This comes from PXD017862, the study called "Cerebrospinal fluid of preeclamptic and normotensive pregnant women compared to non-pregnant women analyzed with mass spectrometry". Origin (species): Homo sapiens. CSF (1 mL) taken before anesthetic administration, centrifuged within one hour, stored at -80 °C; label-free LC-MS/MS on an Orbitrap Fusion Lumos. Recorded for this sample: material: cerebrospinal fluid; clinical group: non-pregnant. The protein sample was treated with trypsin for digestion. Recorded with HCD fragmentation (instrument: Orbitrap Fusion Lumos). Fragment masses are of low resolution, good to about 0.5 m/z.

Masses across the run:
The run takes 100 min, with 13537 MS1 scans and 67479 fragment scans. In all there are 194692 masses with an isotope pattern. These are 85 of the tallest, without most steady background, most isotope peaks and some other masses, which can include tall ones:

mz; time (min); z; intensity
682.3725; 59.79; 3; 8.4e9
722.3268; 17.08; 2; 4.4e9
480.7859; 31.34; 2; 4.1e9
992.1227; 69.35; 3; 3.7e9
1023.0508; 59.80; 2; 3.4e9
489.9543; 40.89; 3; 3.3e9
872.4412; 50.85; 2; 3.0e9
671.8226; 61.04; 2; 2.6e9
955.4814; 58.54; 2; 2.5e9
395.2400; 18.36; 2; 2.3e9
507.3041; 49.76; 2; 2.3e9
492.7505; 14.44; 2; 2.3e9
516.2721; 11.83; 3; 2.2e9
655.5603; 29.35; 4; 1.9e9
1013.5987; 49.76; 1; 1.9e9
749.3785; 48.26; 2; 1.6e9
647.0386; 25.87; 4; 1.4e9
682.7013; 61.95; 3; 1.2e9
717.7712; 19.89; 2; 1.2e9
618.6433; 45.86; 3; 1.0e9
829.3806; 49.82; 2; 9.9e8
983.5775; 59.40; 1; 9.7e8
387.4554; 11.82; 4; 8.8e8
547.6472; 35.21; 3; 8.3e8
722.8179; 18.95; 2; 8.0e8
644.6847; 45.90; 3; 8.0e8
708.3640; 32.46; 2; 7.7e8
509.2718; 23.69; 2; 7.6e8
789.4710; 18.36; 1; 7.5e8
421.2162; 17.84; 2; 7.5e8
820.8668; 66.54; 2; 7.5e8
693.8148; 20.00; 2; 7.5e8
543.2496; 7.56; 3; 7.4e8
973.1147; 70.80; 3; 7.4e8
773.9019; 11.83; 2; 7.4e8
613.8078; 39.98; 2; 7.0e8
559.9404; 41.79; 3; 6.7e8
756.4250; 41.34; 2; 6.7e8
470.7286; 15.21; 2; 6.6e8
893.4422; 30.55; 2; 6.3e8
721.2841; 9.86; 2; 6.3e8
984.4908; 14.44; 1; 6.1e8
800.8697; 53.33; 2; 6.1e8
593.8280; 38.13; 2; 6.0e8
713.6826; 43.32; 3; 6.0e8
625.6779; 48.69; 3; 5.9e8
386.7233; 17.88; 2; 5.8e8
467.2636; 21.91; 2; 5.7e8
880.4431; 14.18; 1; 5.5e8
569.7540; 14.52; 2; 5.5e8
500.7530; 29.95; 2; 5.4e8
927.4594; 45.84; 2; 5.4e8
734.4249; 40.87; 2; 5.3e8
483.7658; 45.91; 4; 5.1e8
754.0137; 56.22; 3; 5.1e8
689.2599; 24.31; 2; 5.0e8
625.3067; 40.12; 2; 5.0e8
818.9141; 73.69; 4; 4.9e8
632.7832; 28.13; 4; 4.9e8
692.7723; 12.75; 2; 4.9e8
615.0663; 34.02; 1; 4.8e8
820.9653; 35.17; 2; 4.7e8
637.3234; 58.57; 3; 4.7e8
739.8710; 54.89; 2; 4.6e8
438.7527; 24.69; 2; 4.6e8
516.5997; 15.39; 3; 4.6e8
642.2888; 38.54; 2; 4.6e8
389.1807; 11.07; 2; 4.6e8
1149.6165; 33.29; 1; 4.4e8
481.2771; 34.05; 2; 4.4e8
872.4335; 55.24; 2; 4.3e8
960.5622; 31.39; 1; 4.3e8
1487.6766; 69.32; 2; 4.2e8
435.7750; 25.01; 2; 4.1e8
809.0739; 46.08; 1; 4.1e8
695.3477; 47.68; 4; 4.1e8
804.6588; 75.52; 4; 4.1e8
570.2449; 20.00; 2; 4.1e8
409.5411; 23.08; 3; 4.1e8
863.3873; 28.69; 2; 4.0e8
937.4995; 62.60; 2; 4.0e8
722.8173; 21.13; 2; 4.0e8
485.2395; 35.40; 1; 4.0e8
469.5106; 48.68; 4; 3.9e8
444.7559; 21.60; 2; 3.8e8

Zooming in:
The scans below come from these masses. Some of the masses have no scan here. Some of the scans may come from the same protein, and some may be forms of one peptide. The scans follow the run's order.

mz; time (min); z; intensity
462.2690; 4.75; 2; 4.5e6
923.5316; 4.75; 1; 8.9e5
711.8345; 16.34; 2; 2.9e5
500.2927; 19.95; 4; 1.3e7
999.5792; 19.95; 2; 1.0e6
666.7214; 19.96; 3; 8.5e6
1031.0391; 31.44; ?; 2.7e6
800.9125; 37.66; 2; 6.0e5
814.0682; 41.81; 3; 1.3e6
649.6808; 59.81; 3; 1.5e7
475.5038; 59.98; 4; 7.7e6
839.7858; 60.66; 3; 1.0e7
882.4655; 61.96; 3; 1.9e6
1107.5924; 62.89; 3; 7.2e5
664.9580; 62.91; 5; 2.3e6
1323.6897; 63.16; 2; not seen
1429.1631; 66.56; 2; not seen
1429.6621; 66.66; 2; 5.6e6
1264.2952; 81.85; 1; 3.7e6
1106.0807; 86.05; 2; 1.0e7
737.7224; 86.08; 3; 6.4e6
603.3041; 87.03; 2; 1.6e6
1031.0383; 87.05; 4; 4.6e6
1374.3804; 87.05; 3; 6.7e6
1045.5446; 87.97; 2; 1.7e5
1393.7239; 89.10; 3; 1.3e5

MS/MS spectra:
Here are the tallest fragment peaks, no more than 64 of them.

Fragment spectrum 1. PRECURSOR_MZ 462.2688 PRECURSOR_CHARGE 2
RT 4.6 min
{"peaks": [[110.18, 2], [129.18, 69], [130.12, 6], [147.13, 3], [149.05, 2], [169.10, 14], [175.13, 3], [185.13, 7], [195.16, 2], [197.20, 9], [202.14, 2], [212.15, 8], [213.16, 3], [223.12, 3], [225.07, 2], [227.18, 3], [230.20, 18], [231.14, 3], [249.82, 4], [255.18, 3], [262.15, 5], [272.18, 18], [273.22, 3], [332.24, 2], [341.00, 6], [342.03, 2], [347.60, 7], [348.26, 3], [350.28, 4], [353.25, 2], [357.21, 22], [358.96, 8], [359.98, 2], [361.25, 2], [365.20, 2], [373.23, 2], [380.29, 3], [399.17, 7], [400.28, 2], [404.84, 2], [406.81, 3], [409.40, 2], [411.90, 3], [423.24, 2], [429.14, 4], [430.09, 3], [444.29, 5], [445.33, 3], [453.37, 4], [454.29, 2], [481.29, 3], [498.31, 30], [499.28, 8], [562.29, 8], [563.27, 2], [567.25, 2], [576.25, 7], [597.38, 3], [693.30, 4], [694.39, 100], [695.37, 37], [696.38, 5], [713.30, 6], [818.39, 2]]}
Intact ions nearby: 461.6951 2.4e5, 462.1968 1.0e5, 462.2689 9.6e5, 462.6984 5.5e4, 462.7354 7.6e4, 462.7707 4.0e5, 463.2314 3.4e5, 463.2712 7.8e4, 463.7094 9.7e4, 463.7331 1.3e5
Suggested sequence: TKPVPEPR [99%]
Source protein: Isoform C of Fibulin-1 (FBLN1, P23142-4)
Peaks accounted for: 175.13 y1 | 202.14 a2 | 212.15 b2-H2O | 230.20 b2 | 255.18 y2-NH3 | 272.18 y2 | 481.29 y4-NH3 | 498.31 y4 | 499.28 y4 M+1 | 597.38 y5 | 694.39 y6 | 695.37 y6 M+1

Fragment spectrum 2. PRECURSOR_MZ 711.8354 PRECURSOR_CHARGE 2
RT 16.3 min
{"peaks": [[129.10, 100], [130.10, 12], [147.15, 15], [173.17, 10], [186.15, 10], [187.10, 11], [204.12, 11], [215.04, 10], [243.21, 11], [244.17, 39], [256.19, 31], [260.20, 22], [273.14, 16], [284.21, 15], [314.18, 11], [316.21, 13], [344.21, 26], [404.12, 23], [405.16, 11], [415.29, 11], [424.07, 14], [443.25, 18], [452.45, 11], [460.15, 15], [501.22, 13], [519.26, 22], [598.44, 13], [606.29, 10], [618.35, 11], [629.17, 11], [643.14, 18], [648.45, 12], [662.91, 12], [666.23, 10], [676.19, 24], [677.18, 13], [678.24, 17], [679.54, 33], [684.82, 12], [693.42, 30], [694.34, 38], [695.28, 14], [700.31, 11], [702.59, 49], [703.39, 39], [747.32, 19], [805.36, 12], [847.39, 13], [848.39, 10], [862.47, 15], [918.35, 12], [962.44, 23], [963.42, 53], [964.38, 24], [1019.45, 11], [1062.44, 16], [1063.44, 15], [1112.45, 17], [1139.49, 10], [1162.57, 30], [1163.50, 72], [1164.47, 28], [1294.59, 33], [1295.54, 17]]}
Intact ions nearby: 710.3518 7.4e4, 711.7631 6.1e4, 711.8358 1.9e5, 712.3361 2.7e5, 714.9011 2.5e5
Suggested sequence: KMTVTDQ(deam)VN(deam)C(cam)PK [99%]
Source protein: Apolipoprotein D (APOD, P05090)
Peaks accounted for: 129.10 y1-H2O | 147.15 y1 | 243.21 b2-NH3 | 244.17 y2 | 260.20 b2 | 344.21 b3-NH3 | 404.12 y3 | 443.25 b4-NH3 | 460.15 b4 | 501.22 y4-H2O | 519.26 y4 | 618.35 y5 | 702.59 p-H2O++ | 747.32 y6 | 805.36 b7 | 862.47 y7 | 963.42 y8 | 964.38 y8 M+1 | 1019.45 b9 | 1062.44 y9 | 1162.57 b10-NH3 | 1163.50 y10 | 1164.47 y10 M+1 | 1294.59 y11 | 1295.54 y11 M+1

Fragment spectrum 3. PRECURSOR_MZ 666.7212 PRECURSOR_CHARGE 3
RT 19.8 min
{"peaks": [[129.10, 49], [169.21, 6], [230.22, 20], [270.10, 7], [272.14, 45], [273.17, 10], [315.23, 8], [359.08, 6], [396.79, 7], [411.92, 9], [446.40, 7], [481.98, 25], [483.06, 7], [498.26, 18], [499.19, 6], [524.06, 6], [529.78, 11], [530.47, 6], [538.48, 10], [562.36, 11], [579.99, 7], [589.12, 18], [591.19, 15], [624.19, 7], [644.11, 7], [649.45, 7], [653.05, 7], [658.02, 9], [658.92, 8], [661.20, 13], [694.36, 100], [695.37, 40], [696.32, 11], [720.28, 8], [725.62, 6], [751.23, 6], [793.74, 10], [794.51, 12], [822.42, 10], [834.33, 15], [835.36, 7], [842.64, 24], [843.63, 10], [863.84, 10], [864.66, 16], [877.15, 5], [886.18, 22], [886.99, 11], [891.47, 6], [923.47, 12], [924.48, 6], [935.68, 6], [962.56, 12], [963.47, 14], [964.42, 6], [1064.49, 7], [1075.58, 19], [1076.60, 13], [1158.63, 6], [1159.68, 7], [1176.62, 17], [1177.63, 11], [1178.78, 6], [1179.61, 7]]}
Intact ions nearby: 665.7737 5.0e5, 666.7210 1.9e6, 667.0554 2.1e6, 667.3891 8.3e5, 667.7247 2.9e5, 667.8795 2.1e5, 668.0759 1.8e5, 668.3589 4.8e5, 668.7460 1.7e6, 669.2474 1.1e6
Relative to scan 1, the neutral mass is about 1074.62 Da heavier. Shared peaks include that scan's y2, y4 and y6.
Suggested sequence: KVSPHSGVVALTKPVPEPR [99%]
Source protein: Isoform C of Fibulin-1 (FBLN1, P23142-4)
Peaks accounted for: 272.14 y2 | 315.23 b3 | 396.79 b8++ | 411.92 y7++ | 446.40 b9++ | 481.98 b10++ | 498.26 y4 | 499.19 y4 M+1 | 538.48 b11++ | 562.36 y16+++ | 579.99 b12-H2O++ | 589.12 b12++ | 591.19 y17+++ | 653.05 b13++ | 694.36 y6 | 695.37 y6 M+1 | 725.62 y14++ | 793.74 y15++ | 822.42 y7 | 842.64 y16++ | 863.84 b17++ | 877.15 y17-H2O++ | 886.18 y17++ | 891.47 b9 | 923.47 y8 | 924.48 y8 M+1 | 935.68 y18++ | 962.56 b10 | 1075.58 b11 | 1076.60 b11 M+1 | 1158.63 b12-H2O | 1159.68 b12-NH3 | 1176.62 b12 | 1177.63 b12 M+1

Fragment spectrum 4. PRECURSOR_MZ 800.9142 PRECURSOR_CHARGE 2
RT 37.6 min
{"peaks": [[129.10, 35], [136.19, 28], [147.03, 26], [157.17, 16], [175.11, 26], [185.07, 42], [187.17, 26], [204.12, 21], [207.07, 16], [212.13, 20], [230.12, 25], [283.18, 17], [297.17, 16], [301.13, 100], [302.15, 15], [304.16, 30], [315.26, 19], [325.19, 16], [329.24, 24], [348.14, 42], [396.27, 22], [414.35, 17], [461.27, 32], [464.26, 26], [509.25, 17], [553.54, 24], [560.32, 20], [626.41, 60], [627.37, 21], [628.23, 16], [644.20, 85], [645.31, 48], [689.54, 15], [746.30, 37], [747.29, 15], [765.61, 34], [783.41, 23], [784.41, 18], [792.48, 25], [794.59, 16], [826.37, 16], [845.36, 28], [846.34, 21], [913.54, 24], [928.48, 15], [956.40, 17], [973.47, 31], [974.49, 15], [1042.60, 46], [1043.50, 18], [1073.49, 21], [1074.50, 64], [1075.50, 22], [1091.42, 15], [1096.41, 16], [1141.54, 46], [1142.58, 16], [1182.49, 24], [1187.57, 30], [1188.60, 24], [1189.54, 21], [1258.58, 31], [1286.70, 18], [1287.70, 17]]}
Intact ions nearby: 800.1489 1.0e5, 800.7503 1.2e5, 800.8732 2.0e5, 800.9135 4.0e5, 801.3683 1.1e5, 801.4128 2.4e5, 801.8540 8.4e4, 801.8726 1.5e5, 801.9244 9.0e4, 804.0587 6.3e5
Suggested sequence: GATLALTQVTPQ(deam)DER [85%]
Source protein: Cell surface glycoprotein MUC18 (MCAM, P43121)
Peaks accounted for: 129.10 b2 | 157.17 y1-H2O | 175.11 y1 | 212.13 b3-H2O | 230.12 b3 | 304.16 y2 | 315.26 a4 | 325.19 b4-H2O | 396.27 b5-H2O | 414.35 b5 or y7-H2O++ | 509.25 b6-H2O | 645.31 y5 | 746.30 y6 | 747.29 y6 M+1 | 845.36 y7 | 956.40 y8-NH3 or b10 | 973.47 y8 | 974.49 y8 M+1 | 1074.50 y9 | 1075.50 y9 M+1 | 1182.49 b12 | 1187.57 y10 | 1188.60 y10 M+1 | 1258.58 y11

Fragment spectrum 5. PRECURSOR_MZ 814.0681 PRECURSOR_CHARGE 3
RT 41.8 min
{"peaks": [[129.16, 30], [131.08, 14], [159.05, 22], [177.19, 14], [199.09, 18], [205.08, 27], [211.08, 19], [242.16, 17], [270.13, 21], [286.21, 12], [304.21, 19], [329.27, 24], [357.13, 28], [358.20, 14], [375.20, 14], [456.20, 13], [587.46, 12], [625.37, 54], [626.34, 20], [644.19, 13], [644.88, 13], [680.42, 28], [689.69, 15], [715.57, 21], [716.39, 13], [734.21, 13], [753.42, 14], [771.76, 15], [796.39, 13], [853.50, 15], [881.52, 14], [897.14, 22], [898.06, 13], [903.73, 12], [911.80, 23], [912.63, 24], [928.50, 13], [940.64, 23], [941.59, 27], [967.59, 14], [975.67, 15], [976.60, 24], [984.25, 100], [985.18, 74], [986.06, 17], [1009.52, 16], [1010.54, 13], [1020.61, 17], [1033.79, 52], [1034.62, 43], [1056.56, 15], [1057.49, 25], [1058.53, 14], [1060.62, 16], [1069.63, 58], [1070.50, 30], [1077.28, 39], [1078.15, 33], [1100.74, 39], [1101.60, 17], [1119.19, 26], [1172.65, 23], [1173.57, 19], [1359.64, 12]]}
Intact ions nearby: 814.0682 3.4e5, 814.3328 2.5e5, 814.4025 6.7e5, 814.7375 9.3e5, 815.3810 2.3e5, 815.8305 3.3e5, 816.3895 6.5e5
Suggested sequence: ASQ(deam)SVSSSYLAWYQQKPGQAPR [95%]
Source protein: Immunoglobulin kappa variable 3-20 (IGKV3-20, P01619)
Peaks accounted for: 131.08 a2 | 270.13 b3-H2O | 357.13 b4-H2O | 375.20 b4 | 456.20 b5-H2O | 625.37 y6 | 626.34 y6 M+1 | 689.69 y18+++ | 715.57 y12++ | 753.42 y7 | 853.50 y14++ | 881.52 y8 | 897.14 y15++ | 940.64 y16++ | 976.60 b18-H2O++ | 984.25 y17++ | 1009.52 y9 | 1010.54 y9 M+1 | 1033.79 y18++ | 1077.28 y19++ | 1172.65 y10 | 1173.57 y10 M+1

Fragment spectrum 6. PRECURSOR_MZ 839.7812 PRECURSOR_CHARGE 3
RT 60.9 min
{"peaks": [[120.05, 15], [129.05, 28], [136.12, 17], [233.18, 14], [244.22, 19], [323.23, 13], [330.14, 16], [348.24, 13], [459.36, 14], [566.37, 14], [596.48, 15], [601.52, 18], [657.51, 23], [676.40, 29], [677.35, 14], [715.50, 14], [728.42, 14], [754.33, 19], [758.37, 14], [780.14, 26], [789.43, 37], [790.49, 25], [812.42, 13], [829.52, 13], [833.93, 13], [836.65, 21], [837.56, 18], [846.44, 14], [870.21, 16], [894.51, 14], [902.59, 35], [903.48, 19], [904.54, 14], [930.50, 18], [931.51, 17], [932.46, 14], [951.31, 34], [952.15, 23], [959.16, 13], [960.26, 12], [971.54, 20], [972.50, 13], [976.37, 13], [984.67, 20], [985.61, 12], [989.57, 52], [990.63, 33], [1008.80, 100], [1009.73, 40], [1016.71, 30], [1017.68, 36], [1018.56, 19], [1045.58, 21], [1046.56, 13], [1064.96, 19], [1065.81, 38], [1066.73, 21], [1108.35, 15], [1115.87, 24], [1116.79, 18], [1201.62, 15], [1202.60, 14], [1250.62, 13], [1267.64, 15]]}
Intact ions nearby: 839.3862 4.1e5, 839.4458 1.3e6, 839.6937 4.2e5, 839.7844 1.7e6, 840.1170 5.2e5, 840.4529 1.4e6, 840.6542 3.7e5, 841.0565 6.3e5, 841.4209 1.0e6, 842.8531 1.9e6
Suggested sequence: RYTIAALLSPYSYSTTAVVTNPK selected as M+1 [55%]
Source protein: Transthyretin (TTR, P02766), if the peptide is right
Peaks accounted for: 129.05 y1-H2O or a1 | 136.12 immonium Y | 244.22 y2 | 459.36 y4 | 657.51 y6 | 676.40 b6 | 677.35 b6 M+1 | 728.42 y7 | 789.43 b7 | 812.42 y8-NH3 | 829.52 y8 | 902.59 b8 | 903.48 b8 M+1 | 930.50 y9 or b17++ | 989.57 b9 | 990.63 b9 M+1 | 1017.68 y10 | 1018.56 y10 M+1 | 1267.64 y12

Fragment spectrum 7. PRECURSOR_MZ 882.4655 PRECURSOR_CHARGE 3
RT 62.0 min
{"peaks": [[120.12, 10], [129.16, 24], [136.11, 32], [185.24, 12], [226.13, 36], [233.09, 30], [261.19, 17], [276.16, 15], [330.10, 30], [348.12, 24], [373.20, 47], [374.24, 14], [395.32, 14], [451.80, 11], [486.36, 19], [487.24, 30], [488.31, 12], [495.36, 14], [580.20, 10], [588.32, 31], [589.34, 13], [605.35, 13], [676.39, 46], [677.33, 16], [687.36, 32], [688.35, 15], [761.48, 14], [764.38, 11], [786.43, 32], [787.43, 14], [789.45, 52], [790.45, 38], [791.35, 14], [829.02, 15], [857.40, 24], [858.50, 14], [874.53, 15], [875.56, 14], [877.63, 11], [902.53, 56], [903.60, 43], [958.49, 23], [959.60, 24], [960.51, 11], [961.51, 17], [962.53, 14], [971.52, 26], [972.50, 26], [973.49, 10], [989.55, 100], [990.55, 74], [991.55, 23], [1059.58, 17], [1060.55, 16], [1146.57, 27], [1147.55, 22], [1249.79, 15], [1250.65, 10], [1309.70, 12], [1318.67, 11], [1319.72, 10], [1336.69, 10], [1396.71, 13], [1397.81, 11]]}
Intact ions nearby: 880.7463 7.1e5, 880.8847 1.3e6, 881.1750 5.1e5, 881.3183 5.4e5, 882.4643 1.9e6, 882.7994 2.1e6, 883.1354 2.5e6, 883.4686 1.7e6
Suggested sequence: RYTIAALLSPYSYSTTAVVTNPKE [99%]
Source protein: Transthyretin (TTR, P02766)
Peaks accounted for: 129.16 a1 | 136.11 immonium Y | 276.16 y2 | 373.20 y3 | 374.24 y3 M+1 | 395.32 b7++ | 451.80 b8++ | 487.24 y4 | 488.31 y4 M+1 | 495.36 b9++ | 588.32 y5 | 589.34 y5 M+1 | 605.35 b5 | 676.39 b6 | 677.33 b6 M+1 | 687.36 y6 | 688.35 y6 M+1 | 761.48 a7 | 786.43 y7 | 787.43 y7 M+1 | 789.45 b7 | 829.02 y15++ | 857.40 y8 | 858.50 y8 M+1 | 874.53 a8 | 902.53 b8 | 958.49 y9 | 989.55 b9 | 990.55 b9 M+1 | 1059.58 y10 | 1146.57 y11 | 1147.55 y11 M+1 | 1249.79 b23++ or b11 | 1309.70 y12 | 1318.67 b12-H2O | 1319.72 b12-H2O M+1 | 1336.69 b12 | 1396.71 y13 | 1397.81 y13 M+1

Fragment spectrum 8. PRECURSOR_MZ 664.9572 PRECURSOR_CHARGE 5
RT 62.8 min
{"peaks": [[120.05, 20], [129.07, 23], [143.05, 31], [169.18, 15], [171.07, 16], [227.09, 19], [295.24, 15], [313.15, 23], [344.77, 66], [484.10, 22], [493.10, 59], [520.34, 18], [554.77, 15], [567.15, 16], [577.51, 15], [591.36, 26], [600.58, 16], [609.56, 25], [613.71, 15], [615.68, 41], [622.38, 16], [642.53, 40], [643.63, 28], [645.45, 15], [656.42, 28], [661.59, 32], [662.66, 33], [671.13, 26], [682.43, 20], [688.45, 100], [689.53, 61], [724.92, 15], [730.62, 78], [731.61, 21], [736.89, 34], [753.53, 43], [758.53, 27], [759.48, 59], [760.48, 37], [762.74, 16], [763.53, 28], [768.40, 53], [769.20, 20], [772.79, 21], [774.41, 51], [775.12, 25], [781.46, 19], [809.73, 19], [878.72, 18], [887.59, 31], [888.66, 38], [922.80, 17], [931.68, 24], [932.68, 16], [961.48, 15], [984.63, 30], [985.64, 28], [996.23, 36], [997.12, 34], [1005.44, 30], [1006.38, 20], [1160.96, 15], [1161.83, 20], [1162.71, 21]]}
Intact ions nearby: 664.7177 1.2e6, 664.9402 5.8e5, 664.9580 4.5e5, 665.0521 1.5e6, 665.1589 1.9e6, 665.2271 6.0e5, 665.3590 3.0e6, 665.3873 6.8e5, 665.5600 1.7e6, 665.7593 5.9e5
Suggested sequence: EC(cam)SKLPLRITYYHLSFPTNIQAPAVVFR [90%]
Source protein: Isoform C of Fibulin-1 (FBLN1, P23142-4)
Peaks accounted for: 120.05 immonium F | 344.77 y6++ | 493.10 b8++ | 520.34 y4 | 591.36 y5 | 661.59 p-H2O^5 | 688.45 y6 | 759.48 y7 | 760.48 y7 M+1 | 774.41 y14++ or b19+++ | 887.59 y8 | 931.68 b15++ | 984.63 b8 | 996.23 b16-H2O++ | 1005.44 b16++ or y26-H2O+++

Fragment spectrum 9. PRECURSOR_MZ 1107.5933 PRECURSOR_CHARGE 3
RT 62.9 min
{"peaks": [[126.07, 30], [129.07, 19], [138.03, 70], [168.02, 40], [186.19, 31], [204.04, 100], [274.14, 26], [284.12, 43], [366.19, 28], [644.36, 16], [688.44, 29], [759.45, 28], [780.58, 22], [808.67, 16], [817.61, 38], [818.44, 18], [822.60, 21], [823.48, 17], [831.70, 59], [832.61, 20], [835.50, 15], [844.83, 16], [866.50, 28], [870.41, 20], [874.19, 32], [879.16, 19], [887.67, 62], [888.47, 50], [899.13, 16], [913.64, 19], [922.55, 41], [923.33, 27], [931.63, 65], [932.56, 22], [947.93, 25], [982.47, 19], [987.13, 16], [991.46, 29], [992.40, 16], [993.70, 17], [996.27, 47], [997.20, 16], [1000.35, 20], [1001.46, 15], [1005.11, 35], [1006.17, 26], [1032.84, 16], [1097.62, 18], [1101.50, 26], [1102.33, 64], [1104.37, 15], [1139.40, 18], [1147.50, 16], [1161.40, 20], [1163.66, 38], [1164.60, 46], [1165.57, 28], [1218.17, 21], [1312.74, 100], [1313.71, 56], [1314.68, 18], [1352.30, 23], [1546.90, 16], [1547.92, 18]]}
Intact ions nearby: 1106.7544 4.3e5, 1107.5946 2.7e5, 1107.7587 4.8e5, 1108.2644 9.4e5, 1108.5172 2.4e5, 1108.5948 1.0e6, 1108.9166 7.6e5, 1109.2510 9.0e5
Same neutral mass as scan 8, at another charge and at about the same time. Shared peaks include that scan's b15++, y6, y7 and y8.
Suggested sequence: EC(cam)SKLPLRITYYHLSFPTNIQAPAVVFR [90%]
Source protein: Isoform C of Fibulin-1 (FBLN1, P23142-4)
Peaks accounted for: 688.44 y6 | 759.45 y7 | 831.70 b13++ | 870.41 y8-NH3 | 879.16 b14-H2O++ | 887.67 y8 | 899.13 y16++ | 922.55 b15-H2O++ | 931.63 b15++ | 982.47 y25+++ or y9-H2O | 996.27 b16-H2O++ | 1005.11 b16++ | 1097.62 b9 | 1104.37 b18++ | 1161.40 b19++ | 1312.74 y12 | 1313.71 y12 M+1 | 1352.30 y23++ | 1546.90 y14 | 1547.92 y14 M+1

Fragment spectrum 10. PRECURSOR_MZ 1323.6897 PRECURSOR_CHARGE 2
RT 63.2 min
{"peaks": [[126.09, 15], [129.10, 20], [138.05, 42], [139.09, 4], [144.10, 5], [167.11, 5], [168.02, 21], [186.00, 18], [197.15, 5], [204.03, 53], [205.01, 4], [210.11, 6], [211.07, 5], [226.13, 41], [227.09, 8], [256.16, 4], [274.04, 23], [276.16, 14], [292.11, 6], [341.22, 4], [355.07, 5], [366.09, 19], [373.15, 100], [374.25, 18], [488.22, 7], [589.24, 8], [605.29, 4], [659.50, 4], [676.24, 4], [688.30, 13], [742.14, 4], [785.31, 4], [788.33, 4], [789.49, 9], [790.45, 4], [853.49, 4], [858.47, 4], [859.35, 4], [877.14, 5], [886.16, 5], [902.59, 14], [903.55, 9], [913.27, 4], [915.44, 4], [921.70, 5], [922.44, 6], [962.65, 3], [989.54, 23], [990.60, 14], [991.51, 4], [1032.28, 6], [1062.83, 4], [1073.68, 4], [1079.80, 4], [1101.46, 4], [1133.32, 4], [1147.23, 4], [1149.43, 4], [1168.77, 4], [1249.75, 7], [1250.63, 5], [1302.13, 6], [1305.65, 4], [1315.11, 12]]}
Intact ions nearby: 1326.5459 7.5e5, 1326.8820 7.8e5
Relative to scan 7, the neutral mass is about 0.99 Da heavier. Recurring here: that scan's b5, b6, b7, b8, b9, y2 and y3.
Suggested sequence: RYTIAALLSPYSYSTTAVVTN(deam)PKE [98%]
Source protein: Transthyretin (TTR, P02766)
Peaks accounted for: 129.10 a1 | 276.16 y2 | 292.11 a2 | 373.15 y3 | 374.25 y3 M+1 | 488.22 y4 | 589.24 y5 | 605.29 b5 | 676.24 b6 | 688.30 y6 | 789.49 b7 | 790.45 b7 M+1 | 858.47 y8 | 902.59 b8 | 903.55 b8 M+1 | 989.54 b9 | 990.60 b9 M+1 | 1249.75 b11 | 1250.63 b11 M+1

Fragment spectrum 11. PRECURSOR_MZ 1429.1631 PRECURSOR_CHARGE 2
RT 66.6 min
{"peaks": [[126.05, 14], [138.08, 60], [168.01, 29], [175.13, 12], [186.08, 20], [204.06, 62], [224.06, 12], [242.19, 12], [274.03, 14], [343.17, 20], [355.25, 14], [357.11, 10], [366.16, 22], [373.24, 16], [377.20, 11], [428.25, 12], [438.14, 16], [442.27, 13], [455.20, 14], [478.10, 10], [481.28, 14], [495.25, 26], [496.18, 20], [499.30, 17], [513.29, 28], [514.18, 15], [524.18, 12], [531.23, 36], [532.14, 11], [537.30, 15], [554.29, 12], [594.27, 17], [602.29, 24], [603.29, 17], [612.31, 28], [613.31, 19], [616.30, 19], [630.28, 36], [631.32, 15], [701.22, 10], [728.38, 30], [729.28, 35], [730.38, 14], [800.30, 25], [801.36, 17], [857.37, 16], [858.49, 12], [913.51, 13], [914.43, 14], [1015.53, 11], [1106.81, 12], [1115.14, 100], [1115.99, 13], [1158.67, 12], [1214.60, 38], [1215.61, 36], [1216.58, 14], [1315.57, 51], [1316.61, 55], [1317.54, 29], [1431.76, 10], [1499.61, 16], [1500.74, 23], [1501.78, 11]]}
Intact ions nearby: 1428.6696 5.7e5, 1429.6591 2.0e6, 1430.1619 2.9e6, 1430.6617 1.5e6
Suggested sequence: MGPSSAVPGDSMQLAITGGNEEGFFTTR [90%]
Source protein: Isoform C of Fibulin-1 (FBLN1, P23142-4)
Peaks accounted for: 175.13 y1 | 373.24 b4 | 377.20 y3 | 442.27 b5-H2O | 513.29 b6-H2O | 524.18 y4 | 531.23 b6 | 532.14 b6 M+1 | 602.29 a7 | 612.31 b7-H2O | 630.28 b7 | 631.32 b7 M+1 | 728.38 y6 | 857.37 y7 | 1214.60 y11 | 1215.61 y11 M+1 | 1315.57 y12 | 1499.61 y14

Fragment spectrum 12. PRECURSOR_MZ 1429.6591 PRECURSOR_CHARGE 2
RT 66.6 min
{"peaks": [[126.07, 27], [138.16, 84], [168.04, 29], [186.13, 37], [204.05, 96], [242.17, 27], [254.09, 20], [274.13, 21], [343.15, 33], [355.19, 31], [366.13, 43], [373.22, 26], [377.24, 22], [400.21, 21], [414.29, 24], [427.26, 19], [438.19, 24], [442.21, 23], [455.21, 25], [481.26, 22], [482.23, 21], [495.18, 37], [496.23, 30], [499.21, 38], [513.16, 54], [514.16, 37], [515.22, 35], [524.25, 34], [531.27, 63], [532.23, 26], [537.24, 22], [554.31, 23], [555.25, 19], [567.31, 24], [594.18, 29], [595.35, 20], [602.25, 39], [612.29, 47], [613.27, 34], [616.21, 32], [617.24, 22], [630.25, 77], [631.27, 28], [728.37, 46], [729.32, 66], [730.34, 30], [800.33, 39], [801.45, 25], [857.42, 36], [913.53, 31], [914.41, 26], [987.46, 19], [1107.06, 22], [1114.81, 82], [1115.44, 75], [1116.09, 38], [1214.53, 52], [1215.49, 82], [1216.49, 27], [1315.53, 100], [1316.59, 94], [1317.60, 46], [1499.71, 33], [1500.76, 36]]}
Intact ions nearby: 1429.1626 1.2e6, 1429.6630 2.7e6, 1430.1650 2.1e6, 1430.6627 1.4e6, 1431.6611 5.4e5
Suggested sequence: MGPSSAVPGDSMQLAITGGNEEGFFTTR selected as M+1 [70%]; MGPSSAVPGDSMQ(deam)LAITGGNEEGFFTTR [10%]; MGPSSAVPGDSMQLAITGGN(deam)EEGFFTTR [5%]
Source protein: Isoform C of Fibulin-1 (FBLN1, P23142-4)
Peaks accounted for, assuming the first: 355.19 b4-H2O | 373.22 b4 | 377.24 y3 | 442.21 b5-H2O | 513.16 b6-H2O | 524.25 y4 | 531.27 b6 | 532.23 b6 M+1 | 602.25 a7 | 612.29 b7-H2O | 630.25 b7 | 631.27 b7 M+1 | 728.37 y6 | 857.42 y7 | 1114.81 y21++ | 1214.53 y11 | 1315.53 y12 | 1316.59 y12 M+1 | 1499.71 y14 | 1500.76 y14 M+1

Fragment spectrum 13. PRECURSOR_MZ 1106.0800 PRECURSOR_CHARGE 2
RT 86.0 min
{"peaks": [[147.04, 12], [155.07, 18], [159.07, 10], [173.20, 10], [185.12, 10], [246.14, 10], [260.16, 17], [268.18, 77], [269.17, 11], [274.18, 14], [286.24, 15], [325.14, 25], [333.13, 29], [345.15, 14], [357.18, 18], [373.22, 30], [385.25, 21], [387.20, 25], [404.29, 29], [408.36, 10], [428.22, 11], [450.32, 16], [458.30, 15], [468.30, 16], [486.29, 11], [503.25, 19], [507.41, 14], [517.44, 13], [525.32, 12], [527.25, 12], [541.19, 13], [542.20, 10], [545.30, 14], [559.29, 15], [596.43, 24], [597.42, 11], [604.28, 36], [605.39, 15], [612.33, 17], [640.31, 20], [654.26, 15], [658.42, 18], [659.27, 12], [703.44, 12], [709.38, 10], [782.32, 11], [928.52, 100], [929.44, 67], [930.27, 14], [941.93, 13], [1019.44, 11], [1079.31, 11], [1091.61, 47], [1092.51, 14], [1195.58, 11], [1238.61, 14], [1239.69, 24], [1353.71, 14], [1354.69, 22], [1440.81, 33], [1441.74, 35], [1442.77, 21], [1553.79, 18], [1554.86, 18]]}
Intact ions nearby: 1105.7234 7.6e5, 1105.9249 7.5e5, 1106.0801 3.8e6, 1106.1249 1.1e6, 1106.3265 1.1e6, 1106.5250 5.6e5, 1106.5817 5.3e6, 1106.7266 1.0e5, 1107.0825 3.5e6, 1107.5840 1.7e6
Suggested sequence: ATLVC(cam)LISDFYPGAVTVAWK [99%]
Source protein: Immunoglobulin lambda constant 2 (IGLC2, P0DOY2) (or a close relative)
Peaks accounted for: 147.04 y1 | 155.07 b2-H2O | 159.07 immonium W | 173.20 b2 | 268.18 b3-H2O | 286.24 b3 | 333.13 y2 | 357.18 a4 | 385.25 b4 | 387.20 y3-NH3 | 404.29 y3 | 486.29 y4-NH3 | 503.25 y4 | 527.25 b5-H2O | 545.30 b5 | 604.28 y5 | 605.39 y5 M+1 | 640.31 b6-H2O | 658.42 b6 | 703.44 y6 | 928.52 y9 | 929.44 y9 M+1 | 1091.61 y10 | 1092.51 y10 M+1 | 1238.61 y11 | 1353.71 y12 | 1440.81 y13 | 1441.74 y13 M+1 | 1553.79 y14 | 1554.86 y14 M+1

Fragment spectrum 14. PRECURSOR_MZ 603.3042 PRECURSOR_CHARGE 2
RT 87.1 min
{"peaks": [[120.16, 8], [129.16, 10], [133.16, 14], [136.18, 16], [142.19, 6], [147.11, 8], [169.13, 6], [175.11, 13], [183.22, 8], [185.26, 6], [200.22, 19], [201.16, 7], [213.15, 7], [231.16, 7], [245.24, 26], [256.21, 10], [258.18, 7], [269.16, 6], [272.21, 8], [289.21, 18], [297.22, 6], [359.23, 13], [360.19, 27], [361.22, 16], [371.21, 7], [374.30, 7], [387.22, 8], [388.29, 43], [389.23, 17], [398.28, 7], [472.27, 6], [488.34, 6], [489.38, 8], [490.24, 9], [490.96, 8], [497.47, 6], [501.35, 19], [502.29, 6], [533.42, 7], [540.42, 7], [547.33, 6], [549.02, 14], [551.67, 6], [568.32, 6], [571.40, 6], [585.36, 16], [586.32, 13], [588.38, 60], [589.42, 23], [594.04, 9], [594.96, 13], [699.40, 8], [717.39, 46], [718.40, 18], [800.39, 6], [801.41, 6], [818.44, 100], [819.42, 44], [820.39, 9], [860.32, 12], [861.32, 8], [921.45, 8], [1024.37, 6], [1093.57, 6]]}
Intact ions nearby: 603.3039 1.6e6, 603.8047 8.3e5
Suggested sequence: PFDEIGGPAFR [35%]; EN(deam)RSLSEEIK [10%]
More than one peptide fits the precursor and some of the fragments.
Peaks accounted for, assuming the first: 120.16 immonium F | 175.11 y1 | 245.24 b2 | 359.23 y7++ | 360.19 b3 | 489.38 b4 | 490.24 y4 | 547.33 y5 | 717.39 y7 | 718.40 y7 M+1

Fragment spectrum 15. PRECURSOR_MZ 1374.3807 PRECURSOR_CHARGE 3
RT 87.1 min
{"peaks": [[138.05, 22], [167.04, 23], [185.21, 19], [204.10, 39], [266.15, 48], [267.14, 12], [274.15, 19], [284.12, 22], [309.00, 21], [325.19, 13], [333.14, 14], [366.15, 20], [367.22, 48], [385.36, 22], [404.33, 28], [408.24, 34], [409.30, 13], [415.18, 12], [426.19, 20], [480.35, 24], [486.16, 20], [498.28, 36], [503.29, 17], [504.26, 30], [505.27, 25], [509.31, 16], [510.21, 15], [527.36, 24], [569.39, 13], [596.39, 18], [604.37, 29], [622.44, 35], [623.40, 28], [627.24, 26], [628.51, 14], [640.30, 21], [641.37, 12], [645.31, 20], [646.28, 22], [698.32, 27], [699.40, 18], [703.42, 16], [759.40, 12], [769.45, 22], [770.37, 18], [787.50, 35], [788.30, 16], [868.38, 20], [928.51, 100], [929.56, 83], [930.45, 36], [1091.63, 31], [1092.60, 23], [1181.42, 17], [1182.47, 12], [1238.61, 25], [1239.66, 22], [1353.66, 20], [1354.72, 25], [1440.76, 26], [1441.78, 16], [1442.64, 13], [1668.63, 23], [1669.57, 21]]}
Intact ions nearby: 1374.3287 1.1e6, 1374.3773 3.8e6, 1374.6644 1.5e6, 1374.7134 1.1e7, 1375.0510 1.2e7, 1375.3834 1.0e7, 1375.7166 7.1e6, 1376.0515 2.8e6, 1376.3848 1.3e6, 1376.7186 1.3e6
Against scan 13, the neutral mass is about 1909.97 Da heavier. Shared peaks include scan 13's y4, y5, y6, y9, y10, y11, y12 and y13.
Suggested sequence: AAPSVTLFPPSSEELQANKATLVCLISDFYPGAVTVAWK [90%]
Source protein: Immunoglobulin lambda constant 2 (IGLC2, P0DOY2) (or a close relative)
Peaks accounted for: 333.14 y2 | 404.33 y3 | 408.24 b5-H2O | 409.30 b5-H2O M+1 | 426.19 b5 | 503.29 y4 | 509.31 b6-H2O | 527.36 b6 | 604.37 y5 | 622.44 b7-H2O | 640.30 b7 | 703.42 y6 | 769.45 b8-H2O | 787.50 b8 | 928.51 y9 | 1091.63 y10 | 1092.60 y10 M+1 | 1238.61 y11 | 1239.66 y11 M+1 | 1353.66 y12 | 1354.72 y25++ | 1440.76 y13 | 1441.78 y13 M+1

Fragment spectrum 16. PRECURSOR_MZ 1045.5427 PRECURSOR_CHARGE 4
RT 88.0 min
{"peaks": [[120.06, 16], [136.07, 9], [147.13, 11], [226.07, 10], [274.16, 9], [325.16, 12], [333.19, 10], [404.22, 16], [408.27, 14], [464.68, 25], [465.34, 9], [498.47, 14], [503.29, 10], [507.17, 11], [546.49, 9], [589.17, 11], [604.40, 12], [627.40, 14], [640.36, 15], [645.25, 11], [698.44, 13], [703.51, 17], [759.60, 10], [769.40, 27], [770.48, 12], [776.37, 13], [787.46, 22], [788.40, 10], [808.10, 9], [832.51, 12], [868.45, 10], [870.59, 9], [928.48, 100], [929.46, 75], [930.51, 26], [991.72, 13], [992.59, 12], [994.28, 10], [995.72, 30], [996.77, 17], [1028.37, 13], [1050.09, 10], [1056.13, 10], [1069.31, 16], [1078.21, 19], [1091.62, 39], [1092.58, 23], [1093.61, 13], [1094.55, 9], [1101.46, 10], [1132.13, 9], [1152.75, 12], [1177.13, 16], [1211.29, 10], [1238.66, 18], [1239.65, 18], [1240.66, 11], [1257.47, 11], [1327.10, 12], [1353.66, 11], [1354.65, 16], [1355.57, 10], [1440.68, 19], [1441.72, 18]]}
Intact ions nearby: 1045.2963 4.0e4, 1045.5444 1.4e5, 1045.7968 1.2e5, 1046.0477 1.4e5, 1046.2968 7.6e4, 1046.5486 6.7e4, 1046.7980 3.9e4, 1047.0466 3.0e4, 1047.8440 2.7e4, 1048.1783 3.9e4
Suggested sequence: AAPSVTLFPPSSEELQANKATLVC(cam)LISDFYPGAVTVAWK selected as M+1 [60%]; AAPSVTLFPPSSEELQ(deam)ANKATLVC(cam)LISDFYPGAVTVAWK [15%]; AAPSVTLFPPSSEELQAN(deam)KATLVC(cam)LISDFYPGAVTVAWK [10%]
Source protein: Immunoglobulin lambda constant 2 (IGLC2, P0DOY2) (or a close relative)
Peaks accounted for, assuming the first: 120.06 immonium F | 136.07 immonium Y | 147.13 y1 | 333.19 y2 | 404.22 y3 | 408.27 b5-H2O | 503.29 y4 | 546.49 y10++ | 604.40 y5 | 640.36 b7 | 703.51 y6 | 769.40 b8-H2O | 770.48 b8-H2O M+1 | 787.46 b8 | 788.40 b8 M+1 | 928.48 y9 | 929.46 y9 M+1 | 1091.62 y10 | 1092.58 y10 M+1 | 1238.66 y11 | 1353.66 y12 | 1440.68 y13 | 1441.72 y13 M+1

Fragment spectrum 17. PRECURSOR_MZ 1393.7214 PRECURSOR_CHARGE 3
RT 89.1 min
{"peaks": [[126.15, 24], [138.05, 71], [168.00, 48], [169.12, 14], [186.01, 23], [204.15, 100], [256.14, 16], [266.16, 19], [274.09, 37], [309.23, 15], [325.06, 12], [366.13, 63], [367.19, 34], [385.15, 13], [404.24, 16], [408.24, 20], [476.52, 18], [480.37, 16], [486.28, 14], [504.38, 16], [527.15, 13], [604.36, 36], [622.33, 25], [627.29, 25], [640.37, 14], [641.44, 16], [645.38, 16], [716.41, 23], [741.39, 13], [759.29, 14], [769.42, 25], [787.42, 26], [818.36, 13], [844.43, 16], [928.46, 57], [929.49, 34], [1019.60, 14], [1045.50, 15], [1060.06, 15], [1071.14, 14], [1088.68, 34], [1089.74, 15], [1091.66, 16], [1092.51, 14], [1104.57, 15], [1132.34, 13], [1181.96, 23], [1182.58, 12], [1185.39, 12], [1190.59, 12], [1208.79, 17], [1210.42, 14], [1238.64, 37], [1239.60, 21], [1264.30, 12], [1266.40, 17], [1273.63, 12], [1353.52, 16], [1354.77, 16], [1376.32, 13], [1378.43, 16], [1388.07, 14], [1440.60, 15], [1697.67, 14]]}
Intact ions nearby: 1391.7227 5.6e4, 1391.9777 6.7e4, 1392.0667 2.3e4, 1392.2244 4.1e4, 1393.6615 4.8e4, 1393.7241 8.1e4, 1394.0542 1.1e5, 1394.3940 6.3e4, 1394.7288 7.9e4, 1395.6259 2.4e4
Suggested sequence: AAPSVTLFPPSSEELQANKATLVC(cam)LISDFYPGAVTVAWK selected as M+1 [50%]; AAPSVTLFPPSSEELQ(deam)ANKATLVC(cam)LISDFYPGAVTVAWK [20%]; AAPSVTLFPPSSEELQAN(deam)KATLVC(cam)LISDFYPGAVTVAWK [15%]
Source protein: Immunoglobulin lambda constant 2 (IGLC2, P0DOY2) (or a close relative)
Peaks accounted for, assuming the first: 309.23 b4-H2O | 404.24 y3 | 408.24 b5-H2O | 486.28 y4-NH3 | 527.15 b6 | 604.36 y5 | 622.33 b7-H2O | 640.37 b7 | 769.42 b8-H2O | 787.42 b8 | 928.46 y9 | 929.49 y9 M+1 | 1091.66 y10 | 1092.51 y10 M+1 | 1238.64 y11 | 1239.60 y11 M+1 | 1353.52 y12 | 1440.60 y13

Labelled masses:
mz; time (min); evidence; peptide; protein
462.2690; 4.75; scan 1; TKPVPEPR; FBLN1
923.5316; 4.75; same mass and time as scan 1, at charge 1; TKPVPEPR; FBLN1
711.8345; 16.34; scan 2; KMTVTDQ(deam)VN(deam)C(cam)PK; APOD
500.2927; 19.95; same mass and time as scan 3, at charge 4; KVSPHSGVVALTKPVPEPR; FBLN1
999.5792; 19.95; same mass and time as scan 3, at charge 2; KVSPHSGVVALTKPVPEPR; FBLN1
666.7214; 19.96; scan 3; KVSPHSGVVALTKPVPEPR; FBLN1
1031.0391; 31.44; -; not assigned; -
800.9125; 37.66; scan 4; GATLALTQVTPQ(deam)DER; MCAM
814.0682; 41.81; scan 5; ASQ(deam)SVSSSYLAWYQQKPGQAPR; IGKV3-20
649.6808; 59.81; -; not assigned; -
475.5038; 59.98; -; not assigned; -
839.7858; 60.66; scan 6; RYTIAALLSPYSYSTTAVVTNPK selected as M+1 (uncertain); TTR, if the peptide is right
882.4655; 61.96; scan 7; RYTIAALLSPYSYSTTAVVTNPKE; TTR
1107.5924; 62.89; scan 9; EC(cam)SKLPLRITYYHLSFPTNIQAPAVVFR; FBLN1
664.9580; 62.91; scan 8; EC(cam)SKLPLRITYYHLSFPTNIQAPAVVFR; FBLN1
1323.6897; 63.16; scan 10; RYTIAALLSPYSYSTTAVVTN(deam)PKE; TTR
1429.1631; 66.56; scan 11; MGPSSAVPGDSMQLAITGGNEEGFFTTR; FBLN1
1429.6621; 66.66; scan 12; MGPSSAVPGDSMQLAITGGNEEGFFTTR selected as M+1 (modification uncertain); FBLN1
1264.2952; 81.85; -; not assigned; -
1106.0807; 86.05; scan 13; ATLVC(cam)LISDFYPGAVTVAWK; IGLC2 (or a close relative)
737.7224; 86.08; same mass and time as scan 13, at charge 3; ATLVC(cam)LISDFYPGAVTVAWK; IGLC2 (or a close relative)
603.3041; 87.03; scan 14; PFDEIGGPAFR (only a guess); -
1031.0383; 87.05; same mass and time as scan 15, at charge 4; AAPSVTLFPPSSEELQANKATLVCLISDFYPGAVTVAWK; IGLC2 (or a close relative)
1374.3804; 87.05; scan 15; AAPSVTLFPPSSEELQANKATLVCLISDFYPGAVTVAWK; IGLC2 (or a close relative)
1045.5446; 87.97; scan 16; AAPSVTLFPPSSEELQANKATLVC(cam)LISDFYPGAVTVAWK selected as M+1 (modification uncertain); IGLC2 (or a close relative)
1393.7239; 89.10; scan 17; AAPSVTLFPPSSEELQANKATLVC(cam)LISDFYPGAVTVAWK selected as M+1 (modification uncertain); IGLC2 (or a close relative)

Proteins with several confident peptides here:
- Scans 1, 3, 8, 9, 11 and 12: 4 peptides of Isoform C of Fibulin-1 (FBLN1, P23142-4). These scans cover residues 578-652 of its 683 residues.
- Scans 13, 15, 16 and 17: 2 peptides of Immunoglobulin lambda constant 2 (IGLC2, P0DOY2). These scans cover residues 5-43 of its 106 residues. Each could also come from a close relative.